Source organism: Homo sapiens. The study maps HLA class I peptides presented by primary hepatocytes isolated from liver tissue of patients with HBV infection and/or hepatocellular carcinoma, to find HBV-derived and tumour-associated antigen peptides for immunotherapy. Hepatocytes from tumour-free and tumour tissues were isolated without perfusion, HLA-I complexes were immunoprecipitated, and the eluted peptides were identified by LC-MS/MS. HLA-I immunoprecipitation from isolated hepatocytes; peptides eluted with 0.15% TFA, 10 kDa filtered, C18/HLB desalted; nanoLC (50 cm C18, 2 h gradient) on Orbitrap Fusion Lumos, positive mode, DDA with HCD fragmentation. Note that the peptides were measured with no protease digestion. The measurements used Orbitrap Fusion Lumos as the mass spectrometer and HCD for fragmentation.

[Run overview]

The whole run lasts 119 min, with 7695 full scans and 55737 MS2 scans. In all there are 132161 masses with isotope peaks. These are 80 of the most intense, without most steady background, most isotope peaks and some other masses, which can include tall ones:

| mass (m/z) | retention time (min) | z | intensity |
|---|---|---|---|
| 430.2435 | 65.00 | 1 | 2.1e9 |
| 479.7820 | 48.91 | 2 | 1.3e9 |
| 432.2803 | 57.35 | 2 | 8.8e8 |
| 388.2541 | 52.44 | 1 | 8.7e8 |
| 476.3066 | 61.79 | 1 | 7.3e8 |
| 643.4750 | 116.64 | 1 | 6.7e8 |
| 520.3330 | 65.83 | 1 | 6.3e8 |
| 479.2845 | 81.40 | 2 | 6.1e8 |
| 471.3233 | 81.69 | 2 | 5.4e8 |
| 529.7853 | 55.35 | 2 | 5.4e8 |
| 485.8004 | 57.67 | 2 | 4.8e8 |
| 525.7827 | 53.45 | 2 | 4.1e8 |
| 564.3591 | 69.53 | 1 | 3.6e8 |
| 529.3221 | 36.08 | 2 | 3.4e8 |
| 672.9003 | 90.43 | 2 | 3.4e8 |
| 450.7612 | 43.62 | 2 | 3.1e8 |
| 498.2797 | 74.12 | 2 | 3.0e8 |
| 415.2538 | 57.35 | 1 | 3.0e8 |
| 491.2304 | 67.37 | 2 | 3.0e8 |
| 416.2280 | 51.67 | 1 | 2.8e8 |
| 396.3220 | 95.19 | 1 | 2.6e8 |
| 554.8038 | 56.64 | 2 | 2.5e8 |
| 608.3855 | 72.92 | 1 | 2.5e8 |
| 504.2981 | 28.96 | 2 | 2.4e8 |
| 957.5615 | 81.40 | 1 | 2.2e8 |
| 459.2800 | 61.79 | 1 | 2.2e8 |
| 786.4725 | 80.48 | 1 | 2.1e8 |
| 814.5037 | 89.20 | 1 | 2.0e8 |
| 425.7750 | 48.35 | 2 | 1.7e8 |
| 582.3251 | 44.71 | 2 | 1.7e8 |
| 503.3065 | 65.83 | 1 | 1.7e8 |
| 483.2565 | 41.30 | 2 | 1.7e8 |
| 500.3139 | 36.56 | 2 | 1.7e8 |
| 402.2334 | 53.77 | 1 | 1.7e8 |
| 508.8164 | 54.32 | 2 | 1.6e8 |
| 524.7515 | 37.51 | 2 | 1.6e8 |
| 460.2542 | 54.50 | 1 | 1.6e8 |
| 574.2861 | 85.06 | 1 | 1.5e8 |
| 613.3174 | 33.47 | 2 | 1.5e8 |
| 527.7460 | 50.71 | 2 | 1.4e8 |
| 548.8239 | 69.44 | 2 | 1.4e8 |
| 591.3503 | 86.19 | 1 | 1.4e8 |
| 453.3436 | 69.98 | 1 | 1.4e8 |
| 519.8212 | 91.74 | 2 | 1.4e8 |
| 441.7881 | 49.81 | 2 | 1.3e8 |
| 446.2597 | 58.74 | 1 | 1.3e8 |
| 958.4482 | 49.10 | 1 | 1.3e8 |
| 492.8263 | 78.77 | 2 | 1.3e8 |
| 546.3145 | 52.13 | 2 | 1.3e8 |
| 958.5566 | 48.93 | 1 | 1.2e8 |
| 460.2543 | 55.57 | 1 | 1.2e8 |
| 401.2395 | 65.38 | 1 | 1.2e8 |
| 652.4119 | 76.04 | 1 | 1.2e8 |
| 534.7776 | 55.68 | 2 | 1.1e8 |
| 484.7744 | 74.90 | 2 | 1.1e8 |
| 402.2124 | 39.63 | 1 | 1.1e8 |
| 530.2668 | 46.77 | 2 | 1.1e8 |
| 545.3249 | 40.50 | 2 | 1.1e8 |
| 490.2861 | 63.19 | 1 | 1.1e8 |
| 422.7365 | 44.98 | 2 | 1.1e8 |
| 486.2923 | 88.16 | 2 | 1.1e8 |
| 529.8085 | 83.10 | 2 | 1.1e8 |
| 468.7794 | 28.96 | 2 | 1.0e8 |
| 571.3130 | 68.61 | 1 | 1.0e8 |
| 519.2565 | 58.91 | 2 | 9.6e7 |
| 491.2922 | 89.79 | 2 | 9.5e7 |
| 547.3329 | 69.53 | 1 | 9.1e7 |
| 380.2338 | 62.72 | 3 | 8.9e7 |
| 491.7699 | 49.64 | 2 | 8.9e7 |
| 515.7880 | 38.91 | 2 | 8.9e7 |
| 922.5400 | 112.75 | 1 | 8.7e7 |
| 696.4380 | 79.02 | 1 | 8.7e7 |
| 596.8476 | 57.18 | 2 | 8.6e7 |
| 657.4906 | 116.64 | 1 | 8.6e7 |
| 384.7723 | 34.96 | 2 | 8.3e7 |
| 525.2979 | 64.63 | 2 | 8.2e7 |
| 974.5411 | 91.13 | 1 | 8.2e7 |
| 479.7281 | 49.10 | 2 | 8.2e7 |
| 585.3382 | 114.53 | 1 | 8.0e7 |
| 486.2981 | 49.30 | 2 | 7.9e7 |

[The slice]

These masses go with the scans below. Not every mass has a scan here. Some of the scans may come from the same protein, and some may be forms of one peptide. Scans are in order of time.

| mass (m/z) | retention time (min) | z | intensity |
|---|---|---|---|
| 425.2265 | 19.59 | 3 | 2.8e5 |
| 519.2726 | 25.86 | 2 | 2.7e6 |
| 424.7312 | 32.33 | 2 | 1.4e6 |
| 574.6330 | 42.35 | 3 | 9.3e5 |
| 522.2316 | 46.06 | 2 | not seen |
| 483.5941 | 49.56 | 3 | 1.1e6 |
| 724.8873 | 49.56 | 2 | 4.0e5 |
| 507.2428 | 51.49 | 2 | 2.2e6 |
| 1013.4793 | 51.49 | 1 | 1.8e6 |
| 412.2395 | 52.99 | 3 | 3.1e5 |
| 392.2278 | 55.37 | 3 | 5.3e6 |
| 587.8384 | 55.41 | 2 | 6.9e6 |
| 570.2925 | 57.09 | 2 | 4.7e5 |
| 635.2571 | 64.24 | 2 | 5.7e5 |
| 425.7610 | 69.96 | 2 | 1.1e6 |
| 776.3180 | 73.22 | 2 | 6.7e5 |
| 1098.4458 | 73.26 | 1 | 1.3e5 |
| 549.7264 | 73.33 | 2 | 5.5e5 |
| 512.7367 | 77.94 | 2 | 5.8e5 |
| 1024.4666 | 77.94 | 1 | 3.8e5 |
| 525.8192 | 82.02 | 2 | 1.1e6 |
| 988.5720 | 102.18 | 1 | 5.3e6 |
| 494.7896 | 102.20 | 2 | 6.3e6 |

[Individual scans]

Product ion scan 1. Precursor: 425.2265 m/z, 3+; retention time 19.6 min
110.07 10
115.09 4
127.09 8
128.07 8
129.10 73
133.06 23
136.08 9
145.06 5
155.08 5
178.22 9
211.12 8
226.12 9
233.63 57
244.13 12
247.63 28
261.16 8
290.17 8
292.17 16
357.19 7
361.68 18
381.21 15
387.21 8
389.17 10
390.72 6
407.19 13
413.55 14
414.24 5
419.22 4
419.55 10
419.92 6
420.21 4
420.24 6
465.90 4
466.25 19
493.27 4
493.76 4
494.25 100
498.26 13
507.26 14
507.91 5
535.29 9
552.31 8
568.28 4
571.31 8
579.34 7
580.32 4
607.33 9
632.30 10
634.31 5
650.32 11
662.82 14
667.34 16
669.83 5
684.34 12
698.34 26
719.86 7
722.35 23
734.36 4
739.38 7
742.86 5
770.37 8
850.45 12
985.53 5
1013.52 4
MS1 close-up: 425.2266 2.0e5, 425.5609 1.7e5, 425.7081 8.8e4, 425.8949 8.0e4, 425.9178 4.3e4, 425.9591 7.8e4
Peak identities: [(110.07, "imm H"), (133.06, "y1"), (136.08, "imm Y"), (211.12, "b2-17"), (244.13, "y2-17"), (247.63, "b4(2+)"), (261.16, "y2"), (292.17, "internal KY"), (357.19, "b3"), (361.68, "b6(2+)"), (390.72, "y6(2+)"), (407.19, "y3-17"), (419.22, "p-18(3+)"), (419.55, "p-17(3+)"), (466.25, "a4"), (494.25, "b4"), (498.26, "b8-18(2+)"), (507.26, "b8(2+)"), (535.29, "y4-17"), (552.31, "y4"), (571.31, "b9(2+)"), (579.34, "a5"), (607.33, "b5"), (650.32, "y5-17"), (667.34, "y5"), (722.35, "b6"), (850.45, "b7"), (985.53, "a8"), (1013.52, "b8")]
Best hit: AREHIDKYKN - near certain
From: Medium-chain specific acyl-CoA dehydrogenase, mitochondrial (ACADM, P11310)

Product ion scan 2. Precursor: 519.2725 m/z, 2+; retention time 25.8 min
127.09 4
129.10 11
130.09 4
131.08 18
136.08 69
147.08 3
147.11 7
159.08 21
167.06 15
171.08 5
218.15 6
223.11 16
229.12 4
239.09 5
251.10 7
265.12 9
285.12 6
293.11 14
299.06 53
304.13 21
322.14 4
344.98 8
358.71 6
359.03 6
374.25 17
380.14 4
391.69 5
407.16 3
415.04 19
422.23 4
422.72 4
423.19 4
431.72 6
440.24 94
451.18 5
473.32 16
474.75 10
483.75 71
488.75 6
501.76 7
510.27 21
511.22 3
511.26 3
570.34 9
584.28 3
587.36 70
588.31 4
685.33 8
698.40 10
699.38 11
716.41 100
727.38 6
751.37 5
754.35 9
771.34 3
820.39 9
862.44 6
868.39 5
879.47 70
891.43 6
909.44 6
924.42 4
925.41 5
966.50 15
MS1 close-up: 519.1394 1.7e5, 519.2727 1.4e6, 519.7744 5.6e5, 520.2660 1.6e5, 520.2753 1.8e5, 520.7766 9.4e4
Peak identities: [(129.10, "y1-18"), (130.09, "y1-17"), (131.08, "a2"), (136.08, "imm Y"), (147.11, "y1"), (159.08, "b2"), (218.15, "y2"), (223.11, "internal SY-28"), (251.10, "internal SY"), (265.12, "internal YE-28"), (293.11, "internal YE"), (304.13, "b3-18"), (322.14, "b3"), (358.71, "y6(2+)"), (374.25, "y3"), (380.14, "internal SYE"), (407.16, "internal YEN"), (423.19, "a4"), (431.72, "y7-17(2+)"), (440.24, "y7(2+)"), (451.18, "b4"), (473.32, "y4"), (474.75, "y8-18(2+)"), (483.75, "y8(2+)"), (510.27, "p-18(2+)"), (570.34, "y5-17"), (587.36, "y5"), (698.40, "y6-18"), (699.38, "y6-17"), (716.41, "y6"), (820.39, "b7"), (862.44, "y7-17"), (879.47, "y7"), (891.43, "b8"), (966.50, "y8")]
Best hit: ASYENVRAK - near certain
From: Ras-related C3 botulinum toxin substrate 2 (RAC2, P15153)

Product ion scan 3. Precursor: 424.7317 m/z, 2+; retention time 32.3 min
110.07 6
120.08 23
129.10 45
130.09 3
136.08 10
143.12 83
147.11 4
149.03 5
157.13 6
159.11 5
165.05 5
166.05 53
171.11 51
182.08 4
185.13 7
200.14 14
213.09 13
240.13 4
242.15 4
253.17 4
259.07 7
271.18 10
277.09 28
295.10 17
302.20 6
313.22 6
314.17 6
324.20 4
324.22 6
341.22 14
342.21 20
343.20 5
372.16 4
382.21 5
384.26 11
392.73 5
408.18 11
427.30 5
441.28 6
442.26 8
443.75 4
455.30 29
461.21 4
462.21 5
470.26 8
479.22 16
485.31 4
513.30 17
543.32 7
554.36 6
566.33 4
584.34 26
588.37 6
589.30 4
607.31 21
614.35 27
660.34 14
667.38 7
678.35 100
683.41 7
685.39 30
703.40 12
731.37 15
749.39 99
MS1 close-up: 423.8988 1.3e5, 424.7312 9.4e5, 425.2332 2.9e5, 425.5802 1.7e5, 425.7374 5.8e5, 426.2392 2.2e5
Peak identities: [(143.12, "a2"), (157.13, "internal AL-28"), (166.05, "y1"), (171.11, "b2"), (185.13, "internal AL"), (200.14, "internal AK"), (242.15, "b3"), (271.18, "internal AAK"), (277.09, "y2-18"), (295.10, "y2"), (313.22, "internal KAL"), (314.17, "internal ALE"), (342.21, "internal AAKA"), (384.26, "internal AKAL"), (392.73, "p-64(2+)"), (408.18, "y3"), (441.28, "b5"), (442.26, "internal KALE"), (461.21, "y4-18"), (479.22, "y4"), (543.32, "y5-64"), (554.36, "b6"), (589.30, "y5-18"), (607.31, "y5"), (614.35, "y6-64"), (660.34, "y6-18"), (678.35, "y6"), (683.41, "b7"), (685.39, "y7-64"), (731.37, "y7-18"), (749.39, "y7")]
Best hit: VAAKALEM(+15.99) - near certain
From: Formimidoyltransferase-cyclodeaminase (FTCD, O95954)

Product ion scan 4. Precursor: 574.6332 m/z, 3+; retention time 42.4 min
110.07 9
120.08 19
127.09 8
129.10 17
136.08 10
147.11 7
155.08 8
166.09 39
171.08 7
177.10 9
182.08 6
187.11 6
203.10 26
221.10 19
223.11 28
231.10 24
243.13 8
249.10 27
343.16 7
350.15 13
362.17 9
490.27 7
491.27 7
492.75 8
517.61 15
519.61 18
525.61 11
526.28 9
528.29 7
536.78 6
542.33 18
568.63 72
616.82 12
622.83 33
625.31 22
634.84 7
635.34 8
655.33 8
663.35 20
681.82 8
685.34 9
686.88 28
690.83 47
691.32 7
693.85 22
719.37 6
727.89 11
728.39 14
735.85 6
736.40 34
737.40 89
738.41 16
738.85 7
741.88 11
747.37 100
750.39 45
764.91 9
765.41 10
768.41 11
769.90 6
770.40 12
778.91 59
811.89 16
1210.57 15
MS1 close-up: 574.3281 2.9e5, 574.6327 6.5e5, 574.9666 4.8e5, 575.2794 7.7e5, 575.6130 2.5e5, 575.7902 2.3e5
Peak identities: [(110.07, "imm H"), (120.08, "imm F"), (127.09, "internal PG-28"), (155.08, "internal PG"), (166.09, "y1"), (221.10, "a2"), (223.11, "y2"), (249.10, "b2"), (350.15, "b3"), (490.27, "y5"), (568.63, "p-18(3+)"), (616.82, "b10(2+)"), (622.83, "y11(2+)"), (685.34, "b12-17(2+)"), (686.88, "y12(2+)"), (693.85, "b12(2+)"), (728.39, "y13-18(2+)"), (737.40, "y13(2+)"), (741.88, "b13-17(2+)"), (750.39, "b13(2+)"), (769.90, "b14-18(2+)"), (770.40, "b14-17(2+)"), (778.91, "b14(2+)")]
Best hit: (-17.03)-QHTKANRQREPGLGF - near certain
From: Medium-chain specific acyl-CoA dehydrogenase, mitochondrial (ACADM, P11310)

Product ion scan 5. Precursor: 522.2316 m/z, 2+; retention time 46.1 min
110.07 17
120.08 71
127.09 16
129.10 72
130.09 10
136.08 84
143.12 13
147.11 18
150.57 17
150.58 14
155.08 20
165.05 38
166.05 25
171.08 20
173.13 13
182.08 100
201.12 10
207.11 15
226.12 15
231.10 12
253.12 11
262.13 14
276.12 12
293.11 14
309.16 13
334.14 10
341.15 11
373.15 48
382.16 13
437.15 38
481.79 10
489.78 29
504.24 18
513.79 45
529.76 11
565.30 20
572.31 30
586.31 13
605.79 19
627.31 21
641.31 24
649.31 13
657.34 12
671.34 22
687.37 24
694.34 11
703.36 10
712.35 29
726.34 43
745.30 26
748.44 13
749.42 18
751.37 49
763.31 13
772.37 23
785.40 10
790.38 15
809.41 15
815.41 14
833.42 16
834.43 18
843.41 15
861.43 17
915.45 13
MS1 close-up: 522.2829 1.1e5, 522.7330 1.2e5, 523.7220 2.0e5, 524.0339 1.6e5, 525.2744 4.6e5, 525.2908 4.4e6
Peak identities: none
Best hit: not identified

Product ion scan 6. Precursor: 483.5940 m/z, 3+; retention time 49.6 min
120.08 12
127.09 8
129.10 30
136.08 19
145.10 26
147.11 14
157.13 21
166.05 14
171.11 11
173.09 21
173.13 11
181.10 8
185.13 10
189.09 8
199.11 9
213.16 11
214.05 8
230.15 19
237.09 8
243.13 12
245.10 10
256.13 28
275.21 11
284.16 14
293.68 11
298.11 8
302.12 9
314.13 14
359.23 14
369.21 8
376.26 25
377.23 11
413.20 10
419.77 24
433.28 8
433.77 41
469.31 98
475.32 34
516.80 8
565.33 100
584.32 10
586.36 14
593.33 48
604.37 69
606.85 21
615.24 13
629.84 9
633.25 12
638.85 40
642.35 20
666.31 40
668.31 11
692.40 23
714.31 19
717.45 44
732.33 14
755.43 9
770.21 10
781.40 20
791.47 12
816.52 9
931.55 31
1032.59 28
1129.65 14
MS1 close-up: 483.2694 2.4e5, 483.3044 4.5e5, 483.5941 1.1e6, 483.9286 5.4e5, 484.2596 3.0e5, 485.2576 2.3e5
Peak identities: [(129.10, "y1-18"), (145.10, "a2"), (147.11, "y1"), (171.11, "internal PT-28"), (173.09, "b2"), (181.10, "internal PT-18"), (199.11, "internal PT"), (213.16, "internal VL"), (230.15, "internal TK"), (243.13, "internal LE"), (245.10, "internal M(+15.99)P"), (256.13, "b3-64"), (275.21, "y2"), (293.68, "y5-18(2+)"), (302.12, "b3-18"), (314.13, "internal PTD"), (359.23, "y6(2+)"), (376.26, "y3"), (413.20, "internal PTDV"), (475.32, "y4"), (516.80, "y9(2+)"), (565.33, "y10(2+)"), (586.36, "y5-18"), (604.37, "y5"), (606.85, "y11-64(2+)"), (615.24, "b6-18"), (629.84, "y11-18(2+)"), (633.25, "b6"), (638.85, "y11(2+)"), (714.31, "b7-18"), (717.45, "y6"), (732.33, "b7"), (816.52, "y7"), (931.55, "y8"), (1032.59, "y9"), (1129.65, "y10")]
Best hit: ATM(+15.99)PTDVLEVTKK - near certain
From: Eukaryotic initiation factor 4A-II (EIF4A2, Q14240)

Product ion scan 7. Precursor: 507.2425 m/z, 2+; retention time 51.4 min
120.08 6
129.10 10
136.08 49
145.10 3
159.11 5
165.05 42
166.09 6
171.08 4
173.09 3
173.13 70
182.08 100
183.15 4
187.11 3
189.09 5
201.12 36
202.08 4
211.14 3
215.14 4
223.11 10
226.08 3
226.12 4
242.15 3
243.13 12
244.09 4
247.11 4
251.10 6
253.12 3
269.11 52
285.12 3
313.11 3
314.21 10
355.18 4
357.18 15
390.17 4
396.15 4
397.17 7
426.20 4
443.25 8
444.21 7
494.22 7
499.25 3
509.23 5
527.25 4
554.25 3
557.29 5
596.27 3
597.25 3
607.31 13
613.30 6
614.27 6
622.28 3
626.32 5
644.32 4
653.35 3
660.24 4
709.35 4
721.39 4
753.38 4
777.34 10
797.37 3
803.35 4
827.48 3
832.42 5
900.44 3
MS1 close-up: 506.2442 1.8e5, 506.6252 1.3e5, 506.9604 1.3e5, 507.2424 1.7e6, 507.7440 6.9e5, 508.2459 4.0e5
Peak identities: [(136.08, "imm Y"), (171.08, "internal ST-18"), (173.13, "a2"), (182.08, "y1"), (189.09, "internal ST"), (201.12, "b2"), (202.08, "internal NS"), (215.14, "internal LE-28"), (226.08, "internal EN-18"), (243.13, "internal LE"), (244.09, "internal EN"), (251.10, "y2-18"), (269.11, "y2"), (314.21, "b3"), (357.18, "internal LEN"), (443.25, "b4"), (444.21, "internal LENS"), (557.29, "b5"), (626.32, "b6-18"), (644.32, "b6")]
Best hit: TVLENSTSY - near certain
From: Acid ceramidase (ASAH1, Q13510)

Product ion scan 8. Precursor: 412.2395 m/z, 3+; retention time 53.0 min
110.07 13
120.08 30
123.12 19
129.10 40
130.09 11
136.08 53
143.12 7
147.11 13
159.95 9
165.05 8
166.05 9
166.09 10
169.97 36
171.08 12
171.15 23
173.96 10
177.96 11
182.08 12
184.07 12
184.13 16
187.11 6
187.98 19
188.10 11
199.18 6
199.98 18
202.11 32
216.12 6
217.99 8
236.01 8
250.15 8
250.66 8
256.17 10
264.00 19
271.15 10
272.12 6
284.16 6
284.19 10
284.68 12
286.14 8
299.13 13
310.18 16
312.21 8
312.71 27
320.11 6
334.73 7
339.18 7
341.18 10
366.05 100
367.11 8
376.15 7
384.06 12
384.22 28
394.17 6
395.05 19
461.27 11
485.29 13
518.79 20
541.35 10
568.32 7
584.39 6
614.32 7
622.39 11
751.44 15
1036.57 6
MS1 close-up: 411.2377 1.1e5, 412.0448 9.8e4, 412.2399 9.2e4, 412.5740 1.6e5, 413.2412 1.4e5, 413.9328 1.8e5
Peak identities: [(129.10, "y1-18"), (130.09, "y1-17"), (136.08, "imm Y"), (147.11, "y1"), (171.15, "a2"), (310.18, "y2"), (461.27, "y8(2+)"), (518.79, "y9(2+)"), (568.32, "y10(2+)"), (622.39, "y5"), (751.44, "y6"), (1036.57, "y9")]
Best hit: VVDGLEKAIYK - near certain
From: Catechol O-methyltransferase (COMT, P21964)

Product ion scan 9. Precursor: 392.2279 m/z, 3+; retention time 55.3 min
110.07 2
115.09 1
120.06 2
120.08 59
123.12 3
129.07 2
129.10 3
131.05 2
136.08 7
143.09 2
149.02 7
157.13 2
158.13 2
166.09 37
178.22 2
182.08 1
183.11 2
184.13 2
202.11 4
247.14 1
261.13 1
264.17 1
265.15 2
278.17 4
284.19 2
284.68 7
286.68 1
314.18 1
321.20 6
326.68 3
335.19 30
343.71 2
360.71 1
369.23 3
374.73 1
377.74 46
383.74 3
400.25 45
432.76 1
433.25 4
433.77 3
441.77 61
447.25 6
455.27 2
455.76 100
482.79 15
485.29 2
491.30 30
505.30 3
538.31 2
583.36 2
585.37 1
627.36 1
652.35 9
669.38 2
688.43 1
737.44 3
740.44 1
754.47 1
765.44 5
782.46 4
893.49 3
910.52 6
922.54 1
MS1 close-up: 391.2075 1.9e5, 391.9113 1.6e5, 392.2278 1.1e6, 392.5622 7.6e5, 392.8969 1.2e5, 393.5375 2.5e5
Peak identities: [(120.08, "imm F"), (166.09, "y1"), (265.15, "y2"), (278.17, "b4(2+)"), (326.68, "b5-17(2+)"), (335.19, "b5(2+)"), (447.25, "b7-17(2+)"), (455.76, "b7(2+)"), (505.30, "b8(2+)"), (538.31, "b4-17"), (652.35, "b5-17"), (669.38, "b5"), (754.47, "a6"), (765.44, "b6-17"), (782.46, "b6"), (893.49, "b7-17"), (910.52, "b7")]
Best hit: RIRENIQVF - near certain
From: Aldo-keto reductase family 1 member C4 (AKR1C4, P17516)

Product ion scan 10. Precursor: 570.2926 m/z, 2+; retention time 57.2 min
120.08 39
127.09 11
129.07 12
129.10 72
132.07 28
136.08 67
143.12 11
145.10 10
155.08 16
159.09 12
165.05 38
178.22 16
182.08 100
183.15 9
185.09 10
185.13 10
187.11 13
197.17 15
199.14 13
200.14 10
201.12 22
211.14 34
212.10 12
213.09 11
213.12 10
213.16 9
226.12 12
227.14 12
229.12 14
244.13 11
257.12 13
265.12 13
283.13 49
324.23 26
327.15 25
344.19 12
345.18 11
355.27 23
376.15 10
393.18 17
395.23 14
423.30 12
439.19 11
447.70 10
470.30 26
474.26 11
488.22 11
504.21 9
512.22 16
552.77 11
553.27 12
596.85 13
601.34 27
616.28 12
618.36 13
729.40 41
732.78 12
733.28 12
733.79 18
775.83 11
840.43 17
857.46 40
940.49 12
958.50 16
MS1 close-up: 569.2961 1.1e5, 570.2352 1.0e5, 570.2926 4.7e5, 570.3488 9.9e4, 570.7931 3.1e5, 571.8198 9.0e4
Peak identities: [(136.08, "imm Y"), (182.08, "y1"), (227.14, "b4-17(2+)"), (265.12, "y2-18"), (283.13, "y2"), (355.27, "b3"), (393.18, "y3-18"), (470.30, "b4"), (488.22, "internal LDMQ"), (601.34, "b5"), (729.40, "b6"), (840.43, "b7-17"), (857.46, "b7"), (940.49, "b8-18"), (958.50, "b8")]
Best hit: KILDMQQTY - near certain
From: Zinc finger CCCH domain-containing protein 7B (ZC3H7B, Q9UGR2)

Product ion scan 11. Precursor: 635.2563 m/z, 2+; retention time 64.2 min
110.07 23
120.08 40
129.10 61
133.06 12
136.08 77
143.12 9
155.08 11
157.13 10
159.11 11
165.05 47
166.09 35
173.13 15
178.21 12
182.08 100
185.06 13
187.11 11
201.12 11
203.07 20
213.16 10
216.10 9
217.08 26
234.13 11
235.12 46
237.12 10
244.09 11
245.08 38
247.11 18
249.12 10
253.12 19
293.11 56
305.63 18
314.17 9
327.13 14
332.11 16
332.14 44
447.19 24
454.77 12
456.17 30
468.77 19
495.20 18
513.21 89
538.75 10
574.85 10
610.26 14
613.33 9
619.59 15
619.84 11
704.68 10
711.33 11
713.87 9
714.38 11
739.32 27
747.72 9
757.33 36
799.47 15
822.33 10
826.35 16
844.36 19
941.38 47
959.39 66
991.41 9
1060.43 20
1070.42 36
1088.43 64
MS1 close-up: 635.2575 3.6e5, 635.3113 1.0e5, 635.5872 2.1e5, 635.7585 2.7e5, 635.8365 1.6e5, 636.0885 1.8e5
Peak identities: [(110.07, "imm H"), (120.08, "imm F"), (136.08, "imm Y"), (182.08, "y1"), (185.06, "internal SD-18"), (203.07, "internal SD"), (217.08, "internal DE-28"), (235.12, "b2"), (245.08, "internal DE"), (293.11, "y2-18"), (305.63, "b5(2+)"), (332.11, "internal SDE"), (332.14, "b3-18"), (447.19, "internal PFSD"), (495.20, "b4-18"), (513.21, "b4"), (610.26, "b5"), (739.32, "b6-18"), (757.33, "b6"), (826.35, "b7-18"), (844.36, "b7"), (941.38, "b8-18"), (959.39, "b8"), (1060.43, "a9"), (1070.42, "b9-18"), (1088.43, "b9")]
Best hit: HPDYPFSDEY - near certain
From: Aldo-keto reductase family 1 member C4 (AKR1C4, P17516)

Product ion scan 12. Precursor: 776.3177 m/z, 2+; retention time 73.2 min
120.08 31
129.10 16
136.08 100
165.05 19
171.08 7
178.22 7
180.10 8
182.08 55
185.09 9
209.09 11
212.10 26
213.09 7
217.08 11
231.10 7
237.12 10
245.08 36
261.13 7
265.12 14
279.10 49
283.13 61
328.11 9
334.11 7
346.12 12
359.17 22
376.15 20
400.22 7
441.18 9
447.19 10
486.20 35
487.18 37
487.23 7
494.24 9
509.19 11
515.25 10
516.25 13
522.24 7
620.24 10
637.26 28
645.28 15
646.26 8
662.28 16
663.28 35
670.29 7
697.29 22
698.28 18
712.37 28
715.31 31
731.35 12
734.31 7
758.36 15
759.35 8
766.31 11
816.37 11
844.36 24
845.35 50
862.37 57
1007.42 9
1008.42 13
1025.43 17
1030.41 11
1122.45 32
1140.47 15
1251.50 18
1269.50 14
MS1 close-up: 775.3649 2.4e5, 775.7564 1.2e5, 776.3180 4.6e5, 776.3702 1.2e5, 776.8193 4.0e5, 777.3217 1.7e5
Peak identities: [(120.08, "imm F"), (136.08, "imm Y"), (182.08, "y1"), (185.09, "internal DP-28"), (209.09, "b2-17"), (212.10, "internal PN"), (213.09, "internal DP"), (217.08, "internal DE-28"), (231.10, "internal ET"), (245.08, "internal DE"), (265.12, "y2-18"), (279.10, "internal YD"), (283.13, "y2"), (328.11, "internal DET-18"), (346.12, "internal DET"), (359.17, "internal PNF"), (376.15, "internal PYD"), (486.20, "b4-18"), (487.18, "b4-17"), (509.19, "y4-18"), (522.24, "internal PNFY"), (637.26, "internal PNFYD"), (697.29, "b6-18"), (698.28, "b6-17"), (715.31, "b6"), (734.31, "internal PYDPNF"), (766.31, "internal PNFYDE"), (844.36, "b7-18"), (845.35, "b7-17"), (862.37, "b7"), (1007.42, "b8-18"), (1025.43, "b8"), (1030.41, "y8-18"), (1122.45, "b9-18"), (1140.47, "b9"), (1251.50, "b10-18"), (1269.50, "b10")]
Best hit: QPYDPNFYDETY - near certain
From: Heterogeneous nuclear ribonucleoprotein K (HNRNPK, P61978)

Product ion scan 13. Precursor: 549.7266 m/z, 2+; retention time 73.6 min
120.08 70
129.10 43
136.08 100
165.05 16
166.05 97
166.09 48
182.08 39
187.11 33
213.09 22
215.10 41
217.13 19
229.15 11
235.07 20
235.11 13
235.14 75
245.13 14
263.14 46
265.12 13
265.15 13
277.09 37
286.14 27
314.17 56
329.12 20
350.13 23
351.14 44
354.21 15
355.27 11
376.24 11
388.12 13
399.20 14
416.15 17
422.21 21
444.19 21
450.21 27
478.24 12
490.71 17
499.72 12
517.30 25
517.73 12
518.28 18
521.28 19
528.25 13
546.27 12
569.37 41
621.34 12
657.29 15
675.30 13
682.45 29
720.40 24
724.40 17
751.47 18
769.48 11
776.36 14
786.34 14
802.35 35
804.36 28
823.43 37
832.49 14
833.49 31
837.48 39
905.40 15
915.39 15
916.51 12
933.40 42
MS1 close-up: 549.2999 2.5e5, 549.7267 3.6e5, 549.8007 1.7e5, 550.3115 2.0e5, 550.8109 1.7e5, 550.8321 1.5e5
Peak identities: [(120.08, "imm F"), (166.05, "y1"), (217.13, "a2"), (245.13, "b2"), (277.09, "y2-18"), (399.20, "b4"), (517.73, "p-64(2+)"), (518.28, "a5"), (528.25, "internal PGPFE"), (546.27, "b5"), (657.29, "b6-18"), (675.30, "b6"), (776.36, "a7"), (786.34, "b7-18"), (804.36, "b7"), (905.40, "a8"), (915.39, "b8-18"), (933.40, "b8")]
Best hit: FPGPFEEEM(+15.99) - near certain
From: Acid ceramidase (ASAH1, Q13510)
Likely also present: KLIDVISM(+15.99)Y (2+), giving y1 182.08, y2 329.12, b3 355.27, y3 416.15, b5 569.37, b6 682.45, b7 769.48, b8 916.51

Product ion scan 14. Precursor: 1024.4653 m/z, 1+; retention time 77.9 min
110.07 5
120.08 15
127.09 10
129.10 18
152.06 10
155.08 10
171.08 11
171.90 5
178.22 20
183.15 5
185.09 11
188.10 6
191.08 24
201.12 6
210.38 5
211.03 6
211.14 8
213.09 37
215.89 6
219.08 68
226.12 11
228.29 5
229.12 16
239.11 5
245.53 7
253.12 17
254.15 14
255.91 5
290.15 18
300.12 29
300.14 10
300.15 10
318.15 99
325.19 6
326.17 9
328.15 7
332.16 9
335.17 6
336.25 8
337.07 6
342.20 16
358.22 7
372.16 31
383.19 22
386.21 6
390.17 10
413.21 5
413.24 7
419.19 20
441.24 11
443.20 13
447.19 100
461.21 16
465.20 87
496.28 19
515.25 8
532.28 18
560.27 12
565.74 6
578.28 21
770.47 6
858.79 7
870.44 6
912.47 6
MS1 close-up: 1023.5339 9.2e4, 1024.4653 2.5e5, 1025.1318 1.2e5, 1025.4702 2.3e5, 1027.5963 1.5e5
Peak identities: [(120.08, "imm F"), (155.08, "b2-64"), (183.15, "internal LP-28"), (185.09, "internal PD-28"), (191.08, "a2"), (201.12, "internal VE-28"), (211.14, "internal LP"), (213.09, "internal PD"), (219.08, "b2"), (229.12, "internal VE"), (253.12, "y2"), (254.15, "b3-64"), (290.15, "a3"), (300.12, "internal PDS"), (300.15, "internal AVE"), (318.15, "b3"), (326.17, "internal LPD"), (342.20, "internal VEL"), (383.19, "b4-64"), (413.24, "internal AVEL"), (419.19, "a4"), (447.19, "b4"), (465.20, "y4"), (496.28, "b5-64"), (532.28, "a5"), (560.27, "b5"), (578.28, "y5")]
Best hit: M(+15.99)AVELPDSF - near certain
From: Beta-adrenergic receptor kinase 1 (GRK2, P25098)

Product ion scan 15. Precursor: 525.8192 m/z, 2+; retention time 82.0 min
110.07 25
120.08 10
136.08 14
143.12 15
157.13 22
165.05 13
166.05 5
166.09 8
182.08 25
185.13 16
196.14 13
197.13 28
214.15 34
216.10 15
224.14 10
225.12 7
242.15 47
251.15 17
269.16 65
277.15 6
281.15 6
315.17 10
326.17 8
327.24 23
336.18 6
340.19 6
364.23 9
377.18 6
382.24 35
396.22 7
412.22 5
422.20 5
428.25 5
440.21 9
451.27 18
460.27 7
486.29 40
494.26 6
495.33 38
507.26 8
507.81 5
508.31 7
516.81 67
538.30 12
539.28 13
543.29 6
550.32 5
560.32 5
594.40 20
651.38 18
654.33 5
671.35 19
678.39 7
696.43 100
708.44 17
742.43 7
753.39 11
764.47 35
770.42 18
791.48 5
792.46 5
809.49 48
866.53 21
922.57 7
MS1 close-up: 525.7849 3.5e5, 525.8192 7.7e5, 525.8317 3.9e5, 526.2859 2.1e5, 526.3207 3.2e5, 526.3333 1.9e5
Peak identities: [(110.07, "imm H"), (214.15, "a2"), (216.10, "internal TN"), (224.14, "b2-18"), (225.12, "b2-17"), (242.15, "b2"), (251.15, "y2-18"), (269.16, "y2"), (315.17, "internal TNV"), (326.17, "b3-17"), (364.23, "y3-18"), (382.24, "y3"), (428.25, "internal LTNV"), (440.21, "b4-17"), (451.27, "b8-18(2+)"), (460.27, "b8(2+)"), (495.33, "y4"), (516.81, "p-18(2+)"), (538.30, "b5-18"), (539.28, "b5-17"), (594.40, "y5"), (651.38, "b6-18"), (708.44, "y6"), (764.47, "b7-18"), (791.48, "y7-18"), (792.46, "y7-17"), (809.49, "y7"), (922.57, "y8")]
Best hit: QLTNVILHL - near certain
From: Mitochondrial dynamics protein MIEF1 (MIEF1, Q9NQG6)

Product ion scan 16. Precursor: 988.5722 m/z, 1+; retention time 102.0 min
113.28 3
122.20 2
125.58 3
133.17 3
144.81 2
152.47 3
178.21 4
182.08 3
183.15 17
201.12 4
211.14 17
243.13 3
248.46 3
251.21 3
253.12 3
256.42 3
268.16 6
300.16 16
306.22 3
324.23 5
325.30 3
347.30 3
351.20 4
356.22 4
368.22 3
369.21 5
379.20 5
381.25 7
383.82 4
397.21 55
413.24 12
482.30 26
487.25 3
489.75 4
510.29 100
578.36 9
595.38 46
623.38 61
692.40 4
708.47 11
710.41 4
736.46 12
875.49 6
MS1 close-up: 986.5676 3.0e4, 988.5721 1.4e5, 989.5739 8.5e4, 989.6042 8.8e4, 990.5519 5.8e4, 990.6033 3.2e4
Peak identities: [(183.15, "a2"), (201.12, "internal IS"), (211.14, "b2"), (243.13, "internal EI"), (253.12, "y2"), (268.16, "internal PLG"), (300.16, "internal LGE"), (324.23, "b3"), (356.22, "internal EII"), (381.25, "b4"), (397.21, "internal PLGE"), (413.24, "internal LGEI"), (482.30, "a5"), (510.29, "b5"), (595.38, "a6"), (623.38, "b6"), (708.47, "a7"), (736.46, "b7"), (875.49, "y8")]
Best hit: IPLGEIISF - near certain
From: Acid ceramidase (ASAH1, Q13510)

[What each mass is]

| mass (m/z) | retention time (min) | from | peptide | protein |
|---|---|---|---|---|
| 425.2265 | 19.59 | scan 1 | AREHIDKYKN | ACADM |
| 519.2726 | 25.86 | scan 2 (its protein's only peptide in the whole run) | ASYENVRAK | RAC2 (rests on one peptide) |
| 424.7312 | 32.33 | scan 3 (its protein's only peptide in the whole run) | VAAKALEM(+15.99) | FTCD (rests on one peptide) |
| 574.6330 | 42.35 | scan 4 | (-17.03)-QHTKANRQREPGLGF | ACADM |
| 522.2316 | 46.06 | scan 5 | no label | - |
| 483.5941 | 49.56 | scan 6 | ATM(+15.99)PTDVLEVTKK | EIF4A2 |
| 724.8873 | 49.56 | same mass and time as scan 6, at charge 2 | ATM(+15.99)PTDVLEVTKK | EIF4A2 |
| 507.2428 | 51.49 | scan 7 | TVLENSTSY | ASAH1 |
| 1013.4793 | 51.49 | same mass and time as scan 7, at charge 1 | TVLENSTSY | ASAH1 |
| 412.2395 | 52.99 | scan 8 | VVDGLEKAIYK | COMT |
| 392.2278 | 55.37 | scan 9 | RIRENIQVF | AKR1C4 |
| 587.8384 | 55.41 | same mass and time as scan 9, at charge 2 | RIRENIQVF | AKR1C4 |
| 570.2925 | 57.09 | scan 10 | KILDMQQTY | ZC3H7B |
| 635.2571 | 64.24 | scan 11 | HPDYPFSDEY | AKR1C4 |
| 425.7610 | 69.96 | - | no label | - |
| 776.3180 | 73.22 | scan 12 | QPYDPNFYDETY | HNRNPK |
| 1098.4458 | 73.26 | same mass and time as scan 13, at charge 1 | FPGPFEEEM(+15.99) | ASAH1 |
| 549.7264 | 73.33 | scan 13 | FPGPFEEEM(+15.99) | ASAH1 |
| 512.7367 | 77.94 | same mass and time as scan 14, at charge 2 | M(+15.99)AVELPDSF | GRK2 |
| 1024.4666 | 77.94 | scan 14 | M(+15.99)AVELPDSF | GRK2 |
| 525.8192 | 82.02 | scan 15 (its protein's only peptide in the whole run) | QLTNVILHL | MIEF1 (rests on one peptide) |
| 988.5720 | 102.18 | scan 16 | IPLGEIISF | ASAH1 |
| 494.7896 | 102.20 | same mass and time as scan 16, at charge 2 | IPLGEIISF | ASAH1 |

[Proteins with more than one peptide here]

- Scans 1 and 4: 2 peptides of Medium-chain specific acyl-CoA dehydrogenase, mitochondrial (ACADM, P11310). These scans cover residues 23-37 and 412-421 of its 421 residues.
- Scans 7, 13 and 16: 3 peptides of Acid ceramidase (ASAH1, Q13510). These scans cover residues 108-116, 125-133 and 255-263 of its 395 residues.
- Scans 9 and 11: 2 peptides of Aldo-keto reductase family 1 member C4 (AKR1C4, P17516). These scans cover residues 276-284 and 314-323 of its 323 residues.